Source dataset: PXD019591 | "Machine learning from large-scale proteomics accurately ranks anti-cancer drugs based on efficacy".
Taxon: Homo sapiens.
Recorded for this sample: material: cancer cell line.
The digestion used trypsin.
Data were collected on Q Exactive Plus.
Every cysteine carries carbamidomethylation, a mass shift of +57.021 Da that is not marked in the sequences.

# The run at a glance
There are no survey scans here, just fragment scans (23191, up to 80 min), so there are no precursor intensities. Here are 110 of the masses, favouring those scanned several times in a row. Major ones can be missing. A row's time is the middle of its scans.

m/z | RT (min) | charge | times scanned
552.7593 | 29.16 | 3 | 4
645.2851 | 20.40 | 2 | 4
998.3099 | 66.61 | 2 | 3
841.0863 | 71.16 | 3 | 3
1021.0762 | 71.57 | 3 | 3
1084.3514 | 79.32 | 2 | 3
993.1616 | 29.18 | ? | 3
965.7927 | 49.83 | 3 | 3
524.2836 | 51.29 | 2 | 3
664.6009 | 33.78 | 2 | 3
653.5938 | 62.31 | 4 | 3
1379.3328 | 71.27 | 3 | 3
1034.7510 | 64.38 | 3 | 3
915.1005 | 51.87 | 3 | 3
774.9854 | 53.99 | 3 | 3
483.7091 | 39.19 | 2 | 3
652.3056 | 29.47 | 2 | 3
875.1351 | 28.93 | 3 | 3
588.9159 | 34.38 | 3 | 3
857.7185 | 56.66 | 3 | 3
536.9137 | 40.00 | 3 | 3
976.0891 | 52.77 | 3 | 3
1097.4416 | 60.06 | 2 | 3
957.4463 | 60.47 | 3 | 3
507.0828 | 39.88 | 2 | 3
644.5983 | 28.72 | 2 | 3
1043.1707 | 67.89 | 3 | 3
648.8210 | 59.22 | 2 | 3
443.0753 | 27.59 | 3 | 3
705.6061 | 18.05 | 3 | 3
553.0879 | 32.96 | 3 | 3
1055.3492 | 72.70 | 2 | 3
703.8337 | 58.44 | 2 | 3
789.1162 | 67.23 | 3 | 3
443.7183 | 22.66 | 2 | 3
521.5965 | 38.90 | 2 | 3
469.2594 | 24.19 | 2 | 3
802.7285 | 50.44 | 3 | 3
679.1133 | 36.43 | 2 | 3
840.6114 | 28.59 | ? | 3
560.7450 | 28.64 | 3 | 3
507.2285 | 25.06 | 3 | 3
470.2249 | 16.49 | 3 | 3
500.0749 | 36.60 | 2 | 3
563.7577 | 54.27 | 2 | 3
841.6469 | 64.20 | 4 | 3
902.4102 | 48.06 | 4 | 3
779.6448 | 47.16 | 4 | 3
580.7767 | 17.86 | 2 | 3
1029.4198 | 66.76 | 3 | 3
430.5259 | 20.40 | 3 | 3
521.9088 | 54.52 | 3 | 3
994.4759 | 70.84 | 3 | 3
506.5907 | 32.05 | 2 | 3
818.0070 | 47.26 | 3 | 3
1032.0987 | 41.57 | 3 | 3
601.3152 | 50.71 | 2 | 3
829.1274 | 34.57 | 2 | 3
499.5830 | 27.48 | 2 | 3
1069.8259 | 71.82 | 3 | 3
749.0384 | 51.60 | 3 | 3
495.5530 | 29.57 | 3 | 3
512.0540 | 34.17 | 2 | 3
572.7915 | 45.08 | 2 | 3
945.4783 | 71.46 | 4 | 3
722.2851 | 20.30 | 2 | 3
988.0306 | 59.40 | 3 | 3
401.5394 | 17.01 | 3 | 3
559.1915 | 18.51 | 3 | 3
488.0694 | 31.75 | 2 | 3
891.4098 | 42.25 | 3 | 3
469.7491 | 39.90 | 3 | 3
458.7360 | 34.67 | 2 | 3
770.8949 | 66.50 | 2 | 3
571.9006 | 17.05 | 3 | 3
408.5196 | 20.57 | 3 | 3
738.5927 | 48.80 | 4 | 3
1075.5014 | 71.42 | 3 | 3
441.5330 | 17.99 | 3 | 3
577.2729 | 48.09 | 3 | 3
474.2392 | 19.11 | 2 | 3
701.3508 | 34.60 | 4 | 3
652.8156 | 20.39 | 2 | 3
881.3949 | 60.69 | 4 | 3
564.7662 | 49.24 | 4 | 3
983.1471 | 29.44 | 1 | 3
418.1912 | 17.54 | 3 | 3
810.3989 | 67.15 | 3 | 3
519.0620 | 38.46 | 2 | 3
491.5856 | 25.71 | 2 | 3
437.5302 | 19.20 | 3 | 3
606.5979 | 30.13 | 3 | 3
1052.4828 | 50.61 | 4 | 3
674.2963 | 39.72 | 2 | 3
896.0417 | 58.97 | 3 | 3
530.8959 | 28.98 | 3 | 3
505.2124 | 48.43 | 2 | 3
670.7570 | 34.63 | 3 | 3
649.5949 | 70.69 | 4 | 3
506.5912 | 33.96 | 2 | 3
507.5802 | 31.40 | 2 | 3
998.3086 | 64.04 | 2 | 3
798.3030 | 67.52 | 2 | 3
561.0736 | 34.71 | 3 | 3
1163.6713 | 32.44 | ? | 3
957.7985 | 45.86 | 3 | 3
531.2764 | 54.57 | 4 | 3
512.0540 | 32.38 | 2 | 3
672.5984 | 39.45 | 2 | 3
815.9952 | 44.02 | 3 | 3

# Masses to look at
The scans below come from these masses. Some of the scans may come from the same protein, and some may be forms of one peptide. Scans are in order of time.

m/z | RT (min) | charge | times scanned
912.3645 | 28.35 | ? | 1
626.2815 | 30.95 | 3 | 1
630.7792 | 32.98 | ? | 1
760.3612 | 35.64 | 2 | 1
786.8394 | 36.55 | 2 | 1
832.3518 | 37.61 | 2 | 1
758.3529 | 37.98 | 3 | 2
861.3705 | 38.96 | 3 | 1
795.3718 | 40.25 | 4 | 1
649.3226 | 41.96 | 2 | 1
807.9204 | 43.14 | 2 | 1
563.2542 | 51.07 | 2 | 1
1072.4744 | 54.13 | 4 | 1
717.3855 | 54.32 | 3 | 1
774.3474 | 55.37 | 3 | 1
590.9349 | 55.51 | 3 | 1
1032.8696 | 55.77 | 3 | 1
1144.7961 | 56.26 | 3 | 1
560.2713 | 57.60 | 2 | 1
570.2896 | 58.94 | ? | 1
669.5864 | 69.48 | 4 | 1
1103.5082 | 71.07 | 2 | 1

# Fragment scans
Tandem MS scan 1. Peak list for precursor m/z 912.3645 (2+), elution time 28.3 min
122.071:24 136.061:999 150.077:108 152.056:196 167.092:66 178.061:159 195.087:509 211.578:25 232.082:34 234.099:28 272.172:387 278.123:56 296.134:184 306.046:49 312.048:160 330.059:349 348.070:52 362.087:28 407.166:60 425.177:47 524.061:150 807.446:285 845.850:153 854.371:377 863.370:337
Fragment matches: y2 +PR 272.172, b2 +GH 195.087, b3 +T 296.134, b4 +E 425.177, y7-H3PO4 807.446, b3-H2O 278.123, b4-H2O 407.166, a2 167.092, precursor-H3PO4^2+ 863.370
Candidate sequences:
1) GHTESCSCPLQQS[Phospho]PR - good

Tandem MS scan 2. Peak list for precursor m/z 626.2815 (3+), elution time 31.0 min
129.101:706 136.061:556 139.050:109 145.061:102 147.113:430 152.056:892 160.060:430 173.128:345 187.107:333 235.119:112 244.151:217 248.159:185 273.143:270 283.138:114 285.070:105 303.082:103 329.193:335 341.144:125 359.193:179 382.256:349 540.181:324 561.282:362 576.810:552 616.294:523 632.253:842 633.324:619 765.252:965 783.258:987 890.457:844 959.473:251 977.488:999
Fragment matches: y1 +K 147.113, y2 +T 248.159, y5 +QQE 633.324, y8 +GSL 890.457, y9 +S 977.488, b4 540.181, y1-H2O 129.101, y3-H2O 359.193, y5-NH3 616.294, y9-H2O 959.473, internal-SG 145.061, internal-SV 187.107
Candidate sequences:
1) RS[Phospho]TDSSSVSGSLQQETK - tentative
2) RST[Phospho]DSSSVSGSLQQETK - speculative
3) RSTDS[Phospho]SSVSGSLQQETK - speculative

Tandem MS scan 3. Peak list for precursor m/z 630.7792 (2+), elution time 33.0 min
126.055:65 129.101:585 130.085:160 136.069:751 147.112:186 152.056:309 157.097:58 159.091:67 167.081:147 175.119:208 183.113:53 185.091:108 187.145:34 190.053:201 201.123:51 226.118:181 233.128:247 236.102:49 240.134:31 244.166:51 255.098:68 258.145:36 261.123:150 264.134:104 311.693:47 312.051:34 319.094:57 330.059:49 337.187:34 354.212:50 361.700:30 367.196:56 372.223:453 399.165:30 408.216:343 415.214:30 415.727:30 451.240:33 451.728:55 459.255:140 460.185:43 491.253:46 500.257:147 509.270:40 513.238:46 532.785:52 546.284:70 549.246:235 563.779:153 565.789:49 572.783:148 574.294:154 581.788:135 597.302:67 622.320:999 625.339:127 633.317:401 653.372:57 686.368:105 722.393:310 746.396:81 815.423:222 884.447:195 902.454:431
Fragment matches: y1 +K 147.112, y3 +PQ 372.223, y4 +S 459.255, y5 +S 546.284, y6 +S 633.317, y7 +I 746.396, y10^2+ +PSS[Phospho] 549.246, b2 +YP 261.123, y1-H2O 129.101, y1-NH3 130.085, y2-NH3 258.145, y3-H2O 354.212, y8-H3PO4 815.423, y8-H3PO4^2+ 408.216, y9-H3PO4 902.454, y9-H3PO4^2+ 451.728, y10-H3PO4^2+ 500.257, a2 233.128, precursor-H3PO4^2+ 581.788
Candidate sequences:
1) YPSS[Phospho]ISSSPQK - good

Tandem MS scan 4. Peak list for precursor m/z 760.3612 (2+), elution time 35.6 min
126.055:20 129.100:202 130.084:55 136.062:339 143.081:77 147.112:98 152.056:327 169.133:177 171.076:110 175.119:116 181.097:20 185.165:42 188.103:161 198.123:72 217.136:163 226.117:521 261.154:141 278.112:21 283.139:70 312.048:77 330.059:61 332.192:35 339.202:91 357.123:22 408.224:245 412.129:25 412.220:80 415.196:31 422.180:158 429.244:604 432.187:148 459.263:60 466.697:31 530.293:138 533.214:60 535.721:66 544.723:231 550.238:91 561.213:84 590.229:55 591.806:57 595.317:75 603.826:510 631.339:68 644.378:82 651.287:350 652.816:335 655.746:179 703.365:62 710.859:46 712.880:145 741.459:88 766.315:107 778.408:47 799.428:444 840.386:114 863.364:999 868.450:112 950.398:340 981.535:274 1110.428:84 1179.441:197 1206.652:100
Fragment matches: y1 +K 147.112, y2 +N 261.154, y3 +A 332.192, y4 +P 429.244, y5 +T 530.293, y6 +T 631.339, y8 +PA 799.428, y12^2+ 652.816, y1-H2O 129.100, y1-NH3 130.084, y4-NH3 412.220, y9-H3PO4 868.450, y10-H3PO4 981.535, y12-H3PO4 1206.652, y12-H3PO4^2+ 603.826, a2 188.103, internal-PAN 283.139, internal-PQL 339.202
Candidate sequences:
1) NTPQLS[Phospho]PATTPANK - firm

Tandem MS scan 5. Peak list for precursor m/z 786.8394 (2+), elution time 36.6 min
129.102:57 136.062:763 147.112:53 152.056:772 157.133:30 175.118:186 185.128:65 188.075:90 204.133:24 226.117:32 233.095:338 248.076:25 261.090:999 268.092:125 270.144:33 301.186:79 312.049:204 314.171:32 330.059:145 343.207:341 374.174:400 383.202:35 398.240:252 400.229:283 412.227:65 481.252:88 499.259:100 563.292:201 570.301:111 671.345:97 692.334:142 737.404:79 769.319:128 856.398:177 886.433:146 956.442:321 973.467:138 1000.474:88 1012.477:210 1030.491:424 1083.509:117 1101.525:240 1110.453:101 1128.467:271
Fragment matches: y1 +R 175.118, y3 +PA 343.207, y7 769.319, y11 1128.467, b2 +ME 261.090, b3 +L 374.174, y4-H3PO4 412.227, y5-H3PO4 499.259, y6-H3PO4 570.301, y7-H3PO4 671.345, y9-H3PO4 886.433, y10-H3PO4 973.467, y11-H3PO4 1030.491, y11-H2O 1110.453, y12-H3PO4 1101.525, a2 233.095, internal-LA-CO 157.133, internal-LA 185.128, internal-ELA 314.171
Candidate sequences:
1) MELAGSNTTASS[Phospho]PAR - good

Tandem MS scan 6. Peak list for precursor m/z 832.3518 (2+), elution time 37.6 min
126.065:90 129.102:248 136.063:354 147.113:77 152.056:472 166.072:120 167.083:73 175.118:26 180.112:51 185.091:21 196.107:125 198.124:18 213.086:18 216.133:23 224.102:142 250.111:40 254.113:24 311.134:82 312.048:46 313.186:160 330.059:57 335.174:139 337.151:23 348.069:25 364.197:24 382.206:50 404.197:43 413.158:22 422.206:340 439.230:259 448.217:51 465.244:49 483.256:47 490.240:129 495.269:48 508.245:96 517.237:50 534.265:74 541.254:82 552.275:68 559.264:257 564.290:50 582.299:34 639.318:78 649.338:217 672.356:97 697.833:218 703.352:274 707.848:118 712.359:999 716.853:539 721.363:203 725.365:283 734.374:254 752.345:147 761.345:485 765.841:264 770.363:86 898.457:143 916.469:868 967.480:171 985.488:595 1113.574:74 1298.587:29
Fragment matches: y1 +K 147.113, y3 +GM 335.174, y4 +S 422.206, y5 +H 559.264, y8 +PFL 916.469, y11 +SKS[Phospho] 1298.587, y1-H2O 129.102, y4-H2O 404.197, y5-H2O 541.254, y8-H2O 898.457, y9-H3PO4 985.488, y12-H3PO4^2+ 649.338, b5-H3PO4 483.256, internal-PSK 313.186, internal-HSGM 413.158, internal-PFLH 495.269, internal-PFLHS 582.299
Candidate sequences:
1) TS[Phospho]PSKS[Phospho]PFLHSGMK - tentative
2) T[Phospho]SPSKS[Phospho]PFLHSGMK - speculative

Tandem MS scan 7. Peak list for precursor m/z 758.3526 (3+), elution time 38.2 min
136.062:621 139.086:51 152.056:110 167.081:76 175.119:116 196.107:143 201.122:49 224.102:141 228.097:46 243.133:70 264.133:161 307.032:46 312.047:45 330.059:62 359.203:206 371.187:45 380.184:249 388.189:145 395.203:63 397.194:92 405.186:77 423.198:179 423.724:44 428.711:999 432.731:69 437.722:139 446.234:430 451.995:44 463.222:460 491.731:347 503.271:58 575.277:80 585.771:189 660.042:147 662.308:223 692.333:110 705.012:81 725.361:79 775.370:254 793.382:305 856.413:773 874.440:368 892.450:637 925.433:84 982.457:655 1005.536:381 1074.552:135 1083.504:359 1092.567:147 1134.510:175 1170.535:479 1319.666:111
Fragment matches: y1 +R 175.119, y3 +PS 359.203, y4 +S 446.234, y5 +E 575.277, y6 +S 662.308, y7^2+ +P 380.184, y8 +P 856.413, y8^2+ 428.711, b4 423.198, b7 +PTA 692.333, b8 +T 793.382, b8^2+ 397.194, b9 +V 892.450, b10 +L 1005.536, b10^2+ 503.271, b11 +S 1092.567, y9-H3PO4 925.433, y9-H3PO4^2+ 463.222, y10-H3PO4 982.457, y10-H3PO4^2+ 491.731, y11-H3PO4 1083.504, y12-H3PO4 1170.535, y12-H3PO4^2+ 585.771, b4-H2O 405.186, b8-H2O 775.370, b8-H2O^2+ 388.189, b9-H2O 874.440, b9-H2O^2+ 437.722, b11-H2O 1074.552, b14-H3PO4 1319.666, a4 395.203, internal-TV 201.122
Candidate sequences:
1) TPSHPTATVLSTGS[Phospho]PPSESPSR - firm

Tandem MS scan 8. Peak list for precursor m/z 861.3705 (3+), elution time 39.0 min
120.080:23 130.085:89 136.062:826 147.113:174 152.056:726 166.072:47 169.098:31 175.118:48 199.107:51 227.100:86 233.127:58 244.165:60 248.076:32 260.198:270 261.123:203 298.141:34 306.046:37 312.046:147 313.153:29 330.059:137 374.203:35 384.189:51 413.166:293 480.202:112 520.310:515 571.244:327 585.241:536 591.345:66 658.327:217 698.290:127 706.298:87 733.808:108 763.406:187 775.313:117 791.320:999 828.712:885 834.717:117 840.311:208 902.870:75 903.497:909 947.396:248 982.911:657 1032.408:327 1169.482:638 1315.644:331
Fragment matches: y1 +K 147.113, y2 +L 260.198, y4 +PY 520.310, y5 +A 591.345, y9 903.497, y13 1315.644, y13^2+ 658.327, b3 +YCR 480.202, b5 +PE 706.298, b13^2+ 840.311, y1-NH3 130.085, b6-H3PO4 775.313, b8-H3PO4 1032.408, b9-H3PO4 1169.482, b9-H3PO4^2+ 585.241, b11-H3PO4^2+ 698.290, b12-H3PO4^2+ 733.808, b13-H3PO4^2+ 791.320, b17-H3PO4^2+ 947.396, b18-H3PO4^2+ 982.911, precursor-H3PO4^3+ 828.712, internal-AP 169.098, internal-PE-CO 199.107, internal-PE 227.100, internal-PY-CO 233.127, internal-PY 261.123, internal-PEA 298.141, internal-PGSAA 384.189, internal-PEAD 413.166
Candidate sequences:
1) YCRPES[Phospho]QEHPEADPGSAAPYLK - firm

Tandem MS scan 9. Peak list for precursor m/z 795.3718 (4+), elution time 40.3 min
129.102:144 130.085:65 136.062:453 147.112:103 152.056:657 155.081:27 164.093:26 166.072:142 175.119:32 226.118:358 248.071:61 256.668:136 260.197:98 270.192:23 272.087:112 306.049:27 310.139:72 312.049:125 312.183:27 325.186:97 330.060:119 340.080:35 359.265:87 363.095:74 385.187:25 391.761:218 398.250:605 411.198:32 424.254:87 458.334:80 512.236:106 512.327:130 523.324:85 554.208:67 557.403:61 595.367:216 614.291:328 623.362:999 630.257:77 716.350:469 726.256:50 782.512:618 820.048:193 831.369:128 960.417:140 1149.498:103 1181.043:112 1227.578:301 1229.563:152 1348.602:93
Fragment matches: y1 +K 147.112, y2 +L 260.197, y3 +V 359.265, y4 +V 458.334, y5 +V 557.403, y7 +PQ 782.512, y7^2+ 391.761, b2 +RI 270.192, b3 +Q 398.250, b5 +PQ 623.362, b5^2+ 312.183, b12 1348.602, y1-H2O 129.102, y1-NH3 130.085, y21-H3PO4^2+ 1181.043, y22-H3PO4^2+ 1229.563, a5 595.367, internal-PPD 310.139, internal-PQV 325.186, internal-PQVV 424.254, internal-PQVVV 523.324, internal-PPDED 554.208
Candidate sequences:
1) RIQPQPPDEDGDHS[Phospho]DKEDEQPQVVVLK - good

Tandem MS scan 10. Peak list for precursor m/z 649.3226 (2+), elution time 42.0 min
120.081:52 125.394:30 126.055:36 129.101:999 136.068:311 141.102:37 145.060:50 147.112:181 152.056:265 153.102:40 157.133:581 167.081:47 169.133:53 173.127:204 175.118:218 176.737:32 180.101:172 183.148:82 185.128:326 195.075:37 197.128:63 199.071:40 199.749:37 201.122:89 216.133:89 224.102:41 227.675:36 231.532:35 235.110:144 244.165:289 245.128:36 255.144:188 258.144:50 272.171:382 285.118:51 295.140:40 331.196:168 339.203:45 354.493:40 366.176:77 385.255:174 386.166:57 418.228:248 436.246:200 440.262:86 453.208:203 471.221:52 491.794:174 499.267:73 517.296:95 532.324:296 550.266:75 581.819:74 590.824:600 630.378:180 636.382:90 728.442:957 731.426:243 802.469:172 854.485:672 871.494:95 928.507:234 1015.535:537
Fragment matches: y1 +K 147.112, y2 +P 244.165, y3 +S 331.196, y4 +S 418.228, y5 +V 517.296, y6 +L 630.378, y7 +T 731.426, y8 +A 802.469, b2 +AL 185.128, y1-H2O 129.101, y9-H3PO4^2+ 436.246, y10-H3PO4 928.507, y11-H3PO4 1015.535, a2 157.133, internal-LSG 258.144
Candidate sequences:
1) ALSGS[Phospho]ATLVSSPK - good

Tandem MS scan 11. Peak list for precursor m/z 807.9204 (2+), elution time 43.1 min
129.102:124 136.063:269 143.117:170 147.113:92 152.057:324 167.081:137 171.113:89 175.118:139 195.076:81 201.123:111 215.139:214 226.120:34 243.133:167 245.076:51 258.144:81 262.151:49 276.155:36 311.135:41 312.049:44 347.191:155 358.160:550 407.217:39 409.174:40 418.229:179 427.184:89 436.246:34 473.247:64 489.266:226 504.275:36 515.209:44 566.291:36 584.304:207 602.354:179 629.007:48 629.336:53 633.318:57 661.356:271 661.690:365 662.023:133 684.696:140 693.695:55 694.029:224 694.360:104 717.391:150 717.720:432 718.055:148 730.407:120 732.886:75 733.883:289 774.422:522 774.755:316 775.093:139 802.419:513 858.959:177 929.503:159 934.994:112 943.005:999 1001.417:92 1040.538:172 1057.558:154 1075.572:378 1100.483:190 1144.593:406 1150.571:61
Fragment matches: y1 +K 147.113, y2 +E 276.155, y3 +A 347.191, y4 +A 418.229, y5 +A 489.266, y6 +L 602.354, y7 +Q 730.407, y9 +QA 929.503, y10 +Q 1057.558, y11 +S 1144.593, y12^2+ +L 629.336, b2 +IE 243.133, b3 +D 358.160, y1-H2O 129.102, y2-H2O 258.144, y10-NH3 1040.538, a2 215.139
Candidate sequences:
1) IEDLSQQAQLAAAEK - firm

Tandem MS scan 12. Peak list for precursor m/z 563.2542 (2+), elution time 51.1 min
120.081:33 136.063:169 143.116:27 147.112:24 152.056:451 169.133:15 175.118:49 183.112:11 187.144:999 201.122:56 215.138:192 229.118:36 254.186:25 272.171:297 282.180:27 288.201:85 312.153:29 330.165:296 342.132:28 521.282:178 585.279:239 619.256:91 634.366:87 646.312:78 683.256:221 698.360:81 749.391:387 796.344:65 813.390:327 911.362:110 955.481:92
Fragment matches: y1 +R 175.118, y2 +P 272.171, y5 +PM[Oxidation]S[Phospho] 683.256, y5^2+ 342.132, y6 +L 796.344, y7 +D 911.362, b2 +TI 215.138, b3 +D 330.165, y5-H3PO4 585.279, y5-CH4SO 619.256, y6-H3PO4 698.360, y7-H3PO4 813.390, b3-H2O 312.153, a2 187.144, internal-ID-CO 201.122, internal-ID 229.118
Candidate sequences:
1) TIDLPM[Oxidation]S[Phospho]PR - firm

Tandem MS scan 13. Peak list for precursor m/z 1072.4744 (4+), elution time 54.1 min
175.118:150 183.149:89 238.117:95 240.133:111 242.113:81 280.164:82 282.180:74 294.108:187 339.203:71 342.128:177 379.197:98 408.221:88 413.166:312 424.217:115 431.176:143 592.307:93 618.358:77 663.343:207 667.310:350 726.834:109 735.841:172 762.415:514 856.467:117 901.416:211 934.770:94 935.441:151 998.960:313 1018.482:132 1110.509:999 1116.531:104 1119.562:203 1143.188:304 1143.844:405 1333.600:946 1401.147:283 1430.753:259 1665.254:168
Fragment matches: y1 +R 175.118, y9 1018.482, y12 +PSM 1333.600, y12^2+ 667.310, y13^2+ +H 735.841, y16^2+ +SIM 901.416, b3 +SGP 242.113, y13-H2O^2+ 726.834, y31-H3PO4^2+ 1665.254, b5-H3PO4 424.217, b7-H3PO4 592.307, b8-H3PO4 663.343, b9-H3PO4 762.415, b12-H2O 1110.509, internal-PAA 240.133, internal-PAAV 339.203
Candidate sequences:
1) SGPLS[Phospho]PAAVPGNQMPPRPPS[Phospho]GQSDSIMHPSMNQSSIAQDR - tentative
2) SGPLS[Phospho]PAAVPGNQMPPRPPSGQS[Phospho]DSIMHPSMNQSSIAQDR - speculative
3) SGPLS[Phospho]PAAVPGNQMPPRPPSGQSDS[Phospho]IMHPSMNQSSIAQDR - speculative

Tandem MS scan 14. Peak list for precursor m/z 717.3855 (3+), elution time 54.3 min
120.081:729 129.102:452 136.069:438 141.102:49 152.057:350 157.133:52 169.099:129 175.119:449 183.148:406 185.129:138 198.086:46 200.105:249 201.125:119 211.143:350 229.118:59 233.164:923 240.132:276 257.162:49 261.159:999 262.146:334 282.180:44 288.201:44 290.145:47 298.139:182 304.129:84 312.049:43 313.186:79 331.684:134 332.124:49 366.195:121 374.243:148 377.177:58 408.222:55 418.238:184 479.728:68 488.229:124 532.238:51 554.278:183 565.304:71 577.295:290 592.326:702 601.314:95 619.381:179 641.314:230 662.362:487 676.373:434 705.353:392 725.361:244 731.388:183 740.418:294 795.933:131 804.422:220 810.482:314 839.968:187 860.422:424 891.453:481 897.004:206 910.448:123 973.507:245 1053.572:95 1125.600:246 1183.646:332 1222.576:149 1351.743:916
Fragment matches: y1 +R 175.119, y2 +D 290.145, y3 +K 418.238, y4 +F 565.304, y5 +P 662.362, y5^2+ 331.684, y10^2+ 641.314, y12^2+ +PA 725.361, b2 +IF 261.159, b3 +L 374.243, y6-H3PO4 731.388, y6-H3PO4^2+ 366.195, y7-H3PO4 860.422, y8-H3PO4 973.507, y10-H3PO4 1183.646, y10-H3PO4^2+ 592.326, y12-H3PO4 1351.743, y12-H3PO4^2+ 676.373, y13-H3PO4^2+ 740.418, y15-H3PO4^2+ 839.968, a2 233.164, internal-LA-CO 157.133, internal-PL-CO 183.148, internal-LA 185.129, internal-AQ 200.105, internal-PL 211.143, internal-QK 257.162, internal-APL 282.180, internal-LAQ 313.186, imm. F 120.081
Candidate sequences:
1) IFLAQKPAPLLES[Phospho]PFKDR - firm

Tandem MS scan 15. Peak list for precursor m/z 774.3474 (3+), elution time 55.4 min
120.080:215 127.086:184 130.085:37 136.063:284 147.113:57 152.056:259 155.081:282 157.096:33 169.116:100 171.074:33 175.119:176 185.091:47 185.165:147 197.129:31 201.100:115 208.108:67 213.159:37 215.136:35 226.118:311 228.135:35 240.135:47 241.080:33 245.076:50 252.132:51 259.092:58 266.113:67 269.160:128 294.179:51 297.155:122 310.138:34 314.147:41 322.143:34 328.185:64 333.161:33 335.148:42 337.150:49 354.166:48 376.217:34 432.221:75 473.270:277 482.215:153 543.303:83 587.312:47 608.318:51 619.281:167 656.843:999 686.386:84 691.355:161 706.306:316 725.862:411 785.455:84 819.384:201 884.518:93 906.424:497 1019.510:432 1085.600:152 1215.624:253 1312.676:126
Fragment matches: y1 +R 175.119, y2 +C 335.148, y3 +F 482.215, y4 +H 619.281, y4^2+ 310.138, y5 +S 706.306, y6 +L 819.384, y7 +S 906.424, y8 +L 1019.510, y10 +PV 1215.624, y10^2+ 608.318, y11 +P 1312.676, y11^2+ 656.843, b2 +GP 155.081, b3 +A 226.118, b4 +A 297.155, y12-H3PO4^2+ 691.355, b3-H2O 208.108, a2 127.086, a4 269.160, internal-VL-CO 185.165, internal-PV 197.129, internal-VL 213.159, internal-PAA 240.135, internal-EE-H2O 241.080, internal-EE 259.092, internal-PPV 294.179, imm. F 120.080
Candidate sequences:
1) GPAAEEEASS[Phospho]PPVLSLSHFCR - firm

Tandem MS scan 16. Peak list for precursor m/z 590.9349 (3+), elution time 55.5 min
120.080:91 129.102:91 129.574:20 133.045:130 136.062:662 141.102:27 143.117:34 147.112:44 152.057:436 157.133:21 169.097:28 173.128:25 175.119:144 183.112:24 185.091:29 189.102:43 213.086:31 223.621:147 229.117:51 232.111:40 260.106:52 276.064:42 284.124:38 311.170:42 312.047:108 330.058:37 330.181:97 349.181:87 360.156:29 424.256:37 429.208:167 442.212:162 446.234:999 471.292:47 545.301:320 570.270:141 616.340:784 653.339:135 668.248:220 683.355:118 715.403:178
Fragment matches: y1 +R 175.119, y3 +SS 349.181, y4 +P 446.234, y4^2+ 223.621, y5 +V 545.301, y6 +A 616.340, y7 +V 715.403, b2 +MQ 260.106, b5 +S[Phospho]LQ 668.248, y4-NH3 429.208, b4-H3PO4 442.212, b5-H3PO4 570.270, b6-H3PO4 683.355, a2 232.111, internal-PS 185.091, internal-LD 229.117, internal-DC 276.064
Candidate sequences:
1) MQS[Phospho]LQLDCVAVPSSR - firm

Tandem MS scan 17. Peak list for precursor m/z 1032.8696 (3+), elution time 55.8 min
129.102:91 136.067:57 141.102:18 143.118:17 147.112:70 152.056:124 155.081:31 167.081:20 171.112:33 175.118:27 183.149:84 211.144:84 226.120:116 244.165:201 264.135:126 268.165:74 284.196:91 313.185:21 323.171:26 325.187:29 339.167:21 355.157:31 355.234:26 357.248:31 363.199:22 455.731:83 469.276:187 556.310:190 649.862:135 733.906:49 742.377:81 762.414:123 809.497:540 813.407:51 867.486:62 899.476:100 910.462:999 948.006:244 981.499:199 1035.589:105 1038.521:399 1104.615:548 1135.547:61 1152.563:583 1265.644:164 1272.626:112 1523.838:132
Fragment matches: y1 +K 147.112, y2 +P 244.165, y4 +PQ 469.276, y5 +S 556.310, y7 +GE 742.377, y8 +A 813.407, y9 +P 910.462, y9^2+ 455.731, y10 +A 981.499, y11 +G 1038.521, y12 +N 1152.563, y13 +L 1265.644, y19^2+ 899.476, y20^2+ +P 948.006, b2 +GL 171.112, b3 +L 284.196, b4 +A 355.234, b8 809.497, b10 +PE 1035.589, y1-H2O 129.102, b11-H3PO4 1104.615, b13-H3PO4^2+ 649.862, b15-H3PO4^2+ 733.906, b16-H3PO4 1523.838, b16-H3PO4^2+ 762.414, b18-H3PO4^2+ 867.486, a2 143.118, internal-GP 155.081, internal-PL-CO 183.149, internal-PL 211.144, internal-PQ 226.120, internal-GPL 268.165, internal-LAQ 313.185, internal-PQP 323.171
Candidate sequences:
1) GLLAQGLRPES[Phospho]PPPAGPLLNGAPAGESPQPK - firm

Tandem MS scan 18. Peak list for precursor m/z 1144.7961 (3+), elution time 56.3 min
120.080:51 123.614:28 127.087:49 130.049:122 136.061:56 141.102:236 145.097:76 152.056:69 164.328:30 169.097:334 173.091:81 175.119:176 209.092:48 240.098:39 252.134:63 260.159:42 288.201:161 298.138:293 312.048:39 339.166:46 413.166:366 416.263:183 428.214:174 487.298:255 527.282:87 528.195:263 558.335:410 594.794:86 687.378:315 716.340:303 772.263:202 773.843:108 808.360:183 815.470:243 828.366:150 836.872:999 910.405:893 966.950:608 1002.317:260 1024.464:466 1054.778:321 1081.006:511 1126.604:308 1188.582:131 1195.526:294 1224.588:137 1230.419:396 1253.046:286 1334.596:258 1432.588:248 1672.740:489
Fragment matches: y1 +R 175.119, y2 +L 288.201, y3 +Q 416.263, y4 +A 487.298, y5 +A 558.335, y6 +E 687.378, y7 +K 815.470, y10 +EED 1188.582, y10^2+ 594.794, y12^2+ +NE 716.340, y13^2+ +D 773.843, b2 +AT 173.091, y14-H3PO4^2+ 808.360, y15-H3PO4 1672.740, y15-H3PO4^2+ 836.872, y16-H3PO4^2+ 910.405, y17-H3PO4^2+ 966.950, y18-H3PO4^2+ 1024.464, y19-H3PO4^2+ 1081.006, b3-H2O 252.134, a2 145.097, internal-PA-CO 141.102, internal-PA 169.097, internal-PAE 298.138, internal-PAED 413.166, internal-PAEDD 528.195, imm. F 120.080
Candidate sequences:
1) ATPAEDDEDDDIDLFGS[Phospho]DNEEEDKEAAQLR - firm

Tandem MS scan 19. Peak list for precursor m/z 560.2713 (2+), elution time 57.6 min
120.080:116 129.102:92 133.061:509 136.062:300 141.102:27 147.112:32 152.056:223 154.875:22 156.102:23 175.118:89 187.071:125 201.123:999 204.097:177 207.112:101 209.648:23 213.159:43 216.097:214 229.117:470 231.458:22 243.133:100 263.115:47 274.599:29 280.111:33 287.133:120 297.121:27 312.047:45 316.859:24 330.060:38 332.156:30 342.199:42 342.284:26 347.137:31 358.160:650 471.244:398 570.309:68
Fragment matches: y1 +N 133.061, y2 +A 204.097, y3 +Q 332.156, b2 +DI 229.117, b3 +E 358.160, b4 +L 471.244, b5 +V 570.309, y2-NH3 187.071, a2 201.123, internal-LV 213.159, internal-SQ 216.097, internal-IE 243.133, internal-SQA 287.133, internal-ELV 342.199, internal-MSQ 347.137
Candidate sequences:
1) DIELVMSQAN - firm

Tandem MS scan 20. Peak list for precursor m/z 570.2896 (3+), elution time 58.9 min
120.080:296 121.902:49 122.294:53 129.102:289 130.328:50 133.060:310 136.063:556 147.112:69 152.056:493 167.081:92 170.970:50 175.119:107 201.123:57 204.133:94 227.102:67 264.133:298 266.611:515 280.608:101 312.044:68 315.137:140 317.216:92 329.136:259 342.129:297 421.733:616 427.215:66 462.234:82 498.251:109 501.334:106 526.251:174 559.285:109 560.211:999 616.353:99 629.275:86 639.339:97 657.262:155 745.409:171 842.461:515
Fragment matches: y1 +K 147.112, y2 +G 204.133, y3 +L 317.216, y5 +IA 501.334, y7 +ED 745.409, y8 +P 842.461, y8^2+ 421.733, b5 560.211, b6 +P 657.262, y1-H2O 129.102, b5-H3PO4 462.234, b6-H3PO4 559.285, internal-PED 342.129, internal-PEDIA 526.251
Candidate sequences:
1) T[Phospho]PSPPPPIPEDIALGK - tentative
2) TPS[Phospho]PPPPIPEDIALGK - tentative

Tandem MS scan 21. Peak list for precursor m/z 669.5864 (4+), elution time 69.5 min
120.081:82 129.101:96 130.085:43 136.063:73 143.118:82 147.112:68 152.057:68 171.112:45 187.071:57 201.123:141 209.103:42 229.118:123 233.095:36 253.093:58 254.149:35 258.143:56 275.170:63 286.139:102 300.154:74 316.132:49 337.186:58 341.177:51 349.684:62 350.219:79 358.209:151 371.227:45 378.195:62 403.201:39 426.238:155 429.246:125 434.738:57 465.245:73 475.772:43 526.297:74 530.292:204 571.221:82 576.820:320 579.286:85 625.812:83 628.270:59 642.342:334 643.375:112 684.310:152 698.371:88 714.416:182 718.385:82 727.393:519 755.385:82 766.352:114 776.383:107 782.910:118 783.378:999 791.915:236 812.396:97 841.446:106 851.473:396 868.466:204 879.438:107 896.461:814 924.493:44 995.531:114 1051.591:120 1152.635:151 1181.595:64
Fragment matches: y1 +K 147.112, y2 +Q 275.170, y5 +TAT[Phospho] 628.270, y7 +AI 812.396, y11^2+ 625.812, y14^2+ +GLM 776.383, b3 +VIH 350.219, b4 +D 465.245, b5 +N 579.286, b7 +FG 783.378, b8 +I 896.461, b9 +V 995.531, b11 +EG 1181.595, y1-H2O 129.101, y1-NH3 130.085, y2-NH3 258.143, y3-H3PO4 358.209, y4-H3PO4 429.246, y5-H3PO4 530.292, y6-H3PO4 643.375, y7-H3PO4 714.416, y8-H3PO4 851.473, y8-H3PO4^2+ 426.238, y9-H3PO4^2+ 475.772, y10-H3PO4 1051.591, y10-H3PO4^2+ 526.297, y11-H3PO4 1152.635, y11-H3PO4^2+ 576.820, y12-H3PO4^2+ 642.342, y14-H3PO4^2+ 727.393, y15-H3PO4^2+ 791.915, y16-H3PO4^2+ 841.446, b7-NH3 766.352, b8-NH3 879.438, a7 755.385, a8 868.466, internal-GI-CO 143.118, internal-GI 171.112, internal-EG 187.071, internal-TV 201.123, internal-HA 209.103, internal-VE 229.118, internal-MT 233.095, internal-HD 253.093, internal-VEG 286.139, internal-EGL 300.154, internal-GLMT 403.201, imm. F 120.081
Candidate sequences:
1) VIHDNFGIVEGLMTTVHAITAT[Phospho]QK - good

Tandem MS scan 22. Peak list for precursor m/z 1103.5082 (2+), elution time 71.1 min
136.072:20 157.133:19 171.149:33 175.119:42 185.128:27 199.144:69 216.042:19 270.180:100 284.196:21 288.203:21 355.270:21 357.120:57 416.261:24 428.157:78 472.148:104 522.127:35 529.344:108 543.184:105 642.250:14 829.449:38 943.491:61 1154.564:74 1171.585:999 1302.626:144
Fragment matches: y1 +R 175.119, y2 +L 288.203, y3 +Q 416.261, y4 +L 529.344, y7 +AND 829.449, y8 +N 943.491, y10 +PM 1171.585, y11 +M 1302.626, b2 +VV 199.144, b3 +A 270.180, y10-NH3 1154.564, a2 171.149, internal-AL-CO 157.133, internal-AL 185.128, internal-VAL 284.196, internal-LY[Phospho] 357.120, internal-ALY[Phospho] 428.157, internal-LY[Phospho]D 472.148, internal-Y[Phospho]DY 522.127, internal-ALY[Phospho]D 543.184, imm. Y(ph) 216.042
Candidate sequences:
1) VVALY[Phospho]DYMPMNANDLQLR - good
2) VVALYDY[Phospho]MPMNANDLQLR - speculative

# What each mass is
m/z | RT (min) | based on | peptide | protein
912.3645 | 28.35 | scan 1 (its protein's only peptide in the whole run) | GHTESCSCPLQQS[Phospho]PR | PDE5A (rests on one peptide)
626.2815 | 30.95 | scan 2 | RS[Phospho]TDSSSVSGSLQQETK (uncertain) | CAAP1, if the peptide is right
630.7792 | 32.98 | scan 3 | YPSS[Phospho]ISSSPQK | UBAP2L
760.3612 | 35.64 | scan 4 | NTPQLS[Phospho]PATTPANK | GAPVD1
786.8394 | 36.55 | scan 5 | MELAGSNTTASS[Phospho]PAR | BAZ2A
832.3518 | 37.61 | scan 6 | TS[Phospho]PSKS[Phospho]PFLHSGMK (site uncertain) | ARID1A
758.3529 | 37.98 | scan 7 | TPSHPTATVLSTGS[Phospho]PPSESPSR | PER3
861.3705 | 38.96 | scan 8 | YCRPES[Phospho]QEHPEADPGSAAPYLK | STAT3
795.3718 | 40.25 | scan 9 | RIQPQPPDEDGDHS[Phospho]DKEDEQPQVVVLK | KIAA1143
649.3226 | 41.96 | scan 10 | ALSGS[Phospho]ATLVSSPK | TMCC2
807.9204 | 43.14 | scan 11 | IEDLSQQAQLAAAEK | NACA
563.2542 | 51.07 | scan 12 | TIDLPM[Oxidation]S[Phospho]PR | STAT3
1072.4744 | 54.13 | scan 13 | SGPLS[Phospho]PAAVPGNQMPPRPPS[Phospho]GQSDSIMHPSMNQSSIAQDR (site uncertain) | ARID1A
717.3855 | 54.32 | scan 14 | IFLAQKPAPLLES[Phospho]PFKDR | AP3B1
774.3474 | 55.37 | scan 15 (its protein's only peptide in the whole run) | GPAAEEEASS[Phospho]PPVLSLSHFCR | ASPM (rests on one peptide)
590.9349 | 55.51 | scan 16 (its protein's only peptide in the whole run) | MQS[Phospho]LQLDCVAVPSSR | RIPK1 (rests on one peptide)
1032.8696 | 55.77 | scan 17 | GLLAQGLRPES[Phospho]PPPAGPLLNGAPAGESPQPK | NIBAN2
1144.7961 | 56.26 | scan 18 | ATPAEDDEDDDIDLFGS[Phospho]DNEEEDKEAAQLR | EEF1D
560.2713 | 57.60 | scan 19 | DIELVMSQAN | NACA
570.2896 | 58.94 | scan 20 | T[Phospho]PSPPPPIPEDIALGK (site uncertain) | ZC3H13
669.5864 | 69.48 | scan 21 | VIHDNFGIVEGLMTTVHAITAT[Phospho]QK | GAPDH
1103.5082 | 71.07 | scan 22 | VVALY[Phospho]DYMPMNANDLQLR (site uncertain) | BTK

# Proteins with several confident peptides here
- Scans 6 and 13: 2 peptides of AT-rich interactive domain-containing protein 1A (ARID1A, O14497). These scans cover residues 711-750 and 1599-1612 of its 2285 residues.
- Scans 8 and 12: 2 peptides of Signal transducer and activator of transcription 3 (STAT3, P40763). These scans cover residues 686-707 and 721-729 of its 770 residues.
- Scans 11 and 19: 2 peptides of Nascent polypeptide-associated complex subunit alpha (NACA, Q13765). These scans cover residues 128-142 and 180-189 of its 215 residues.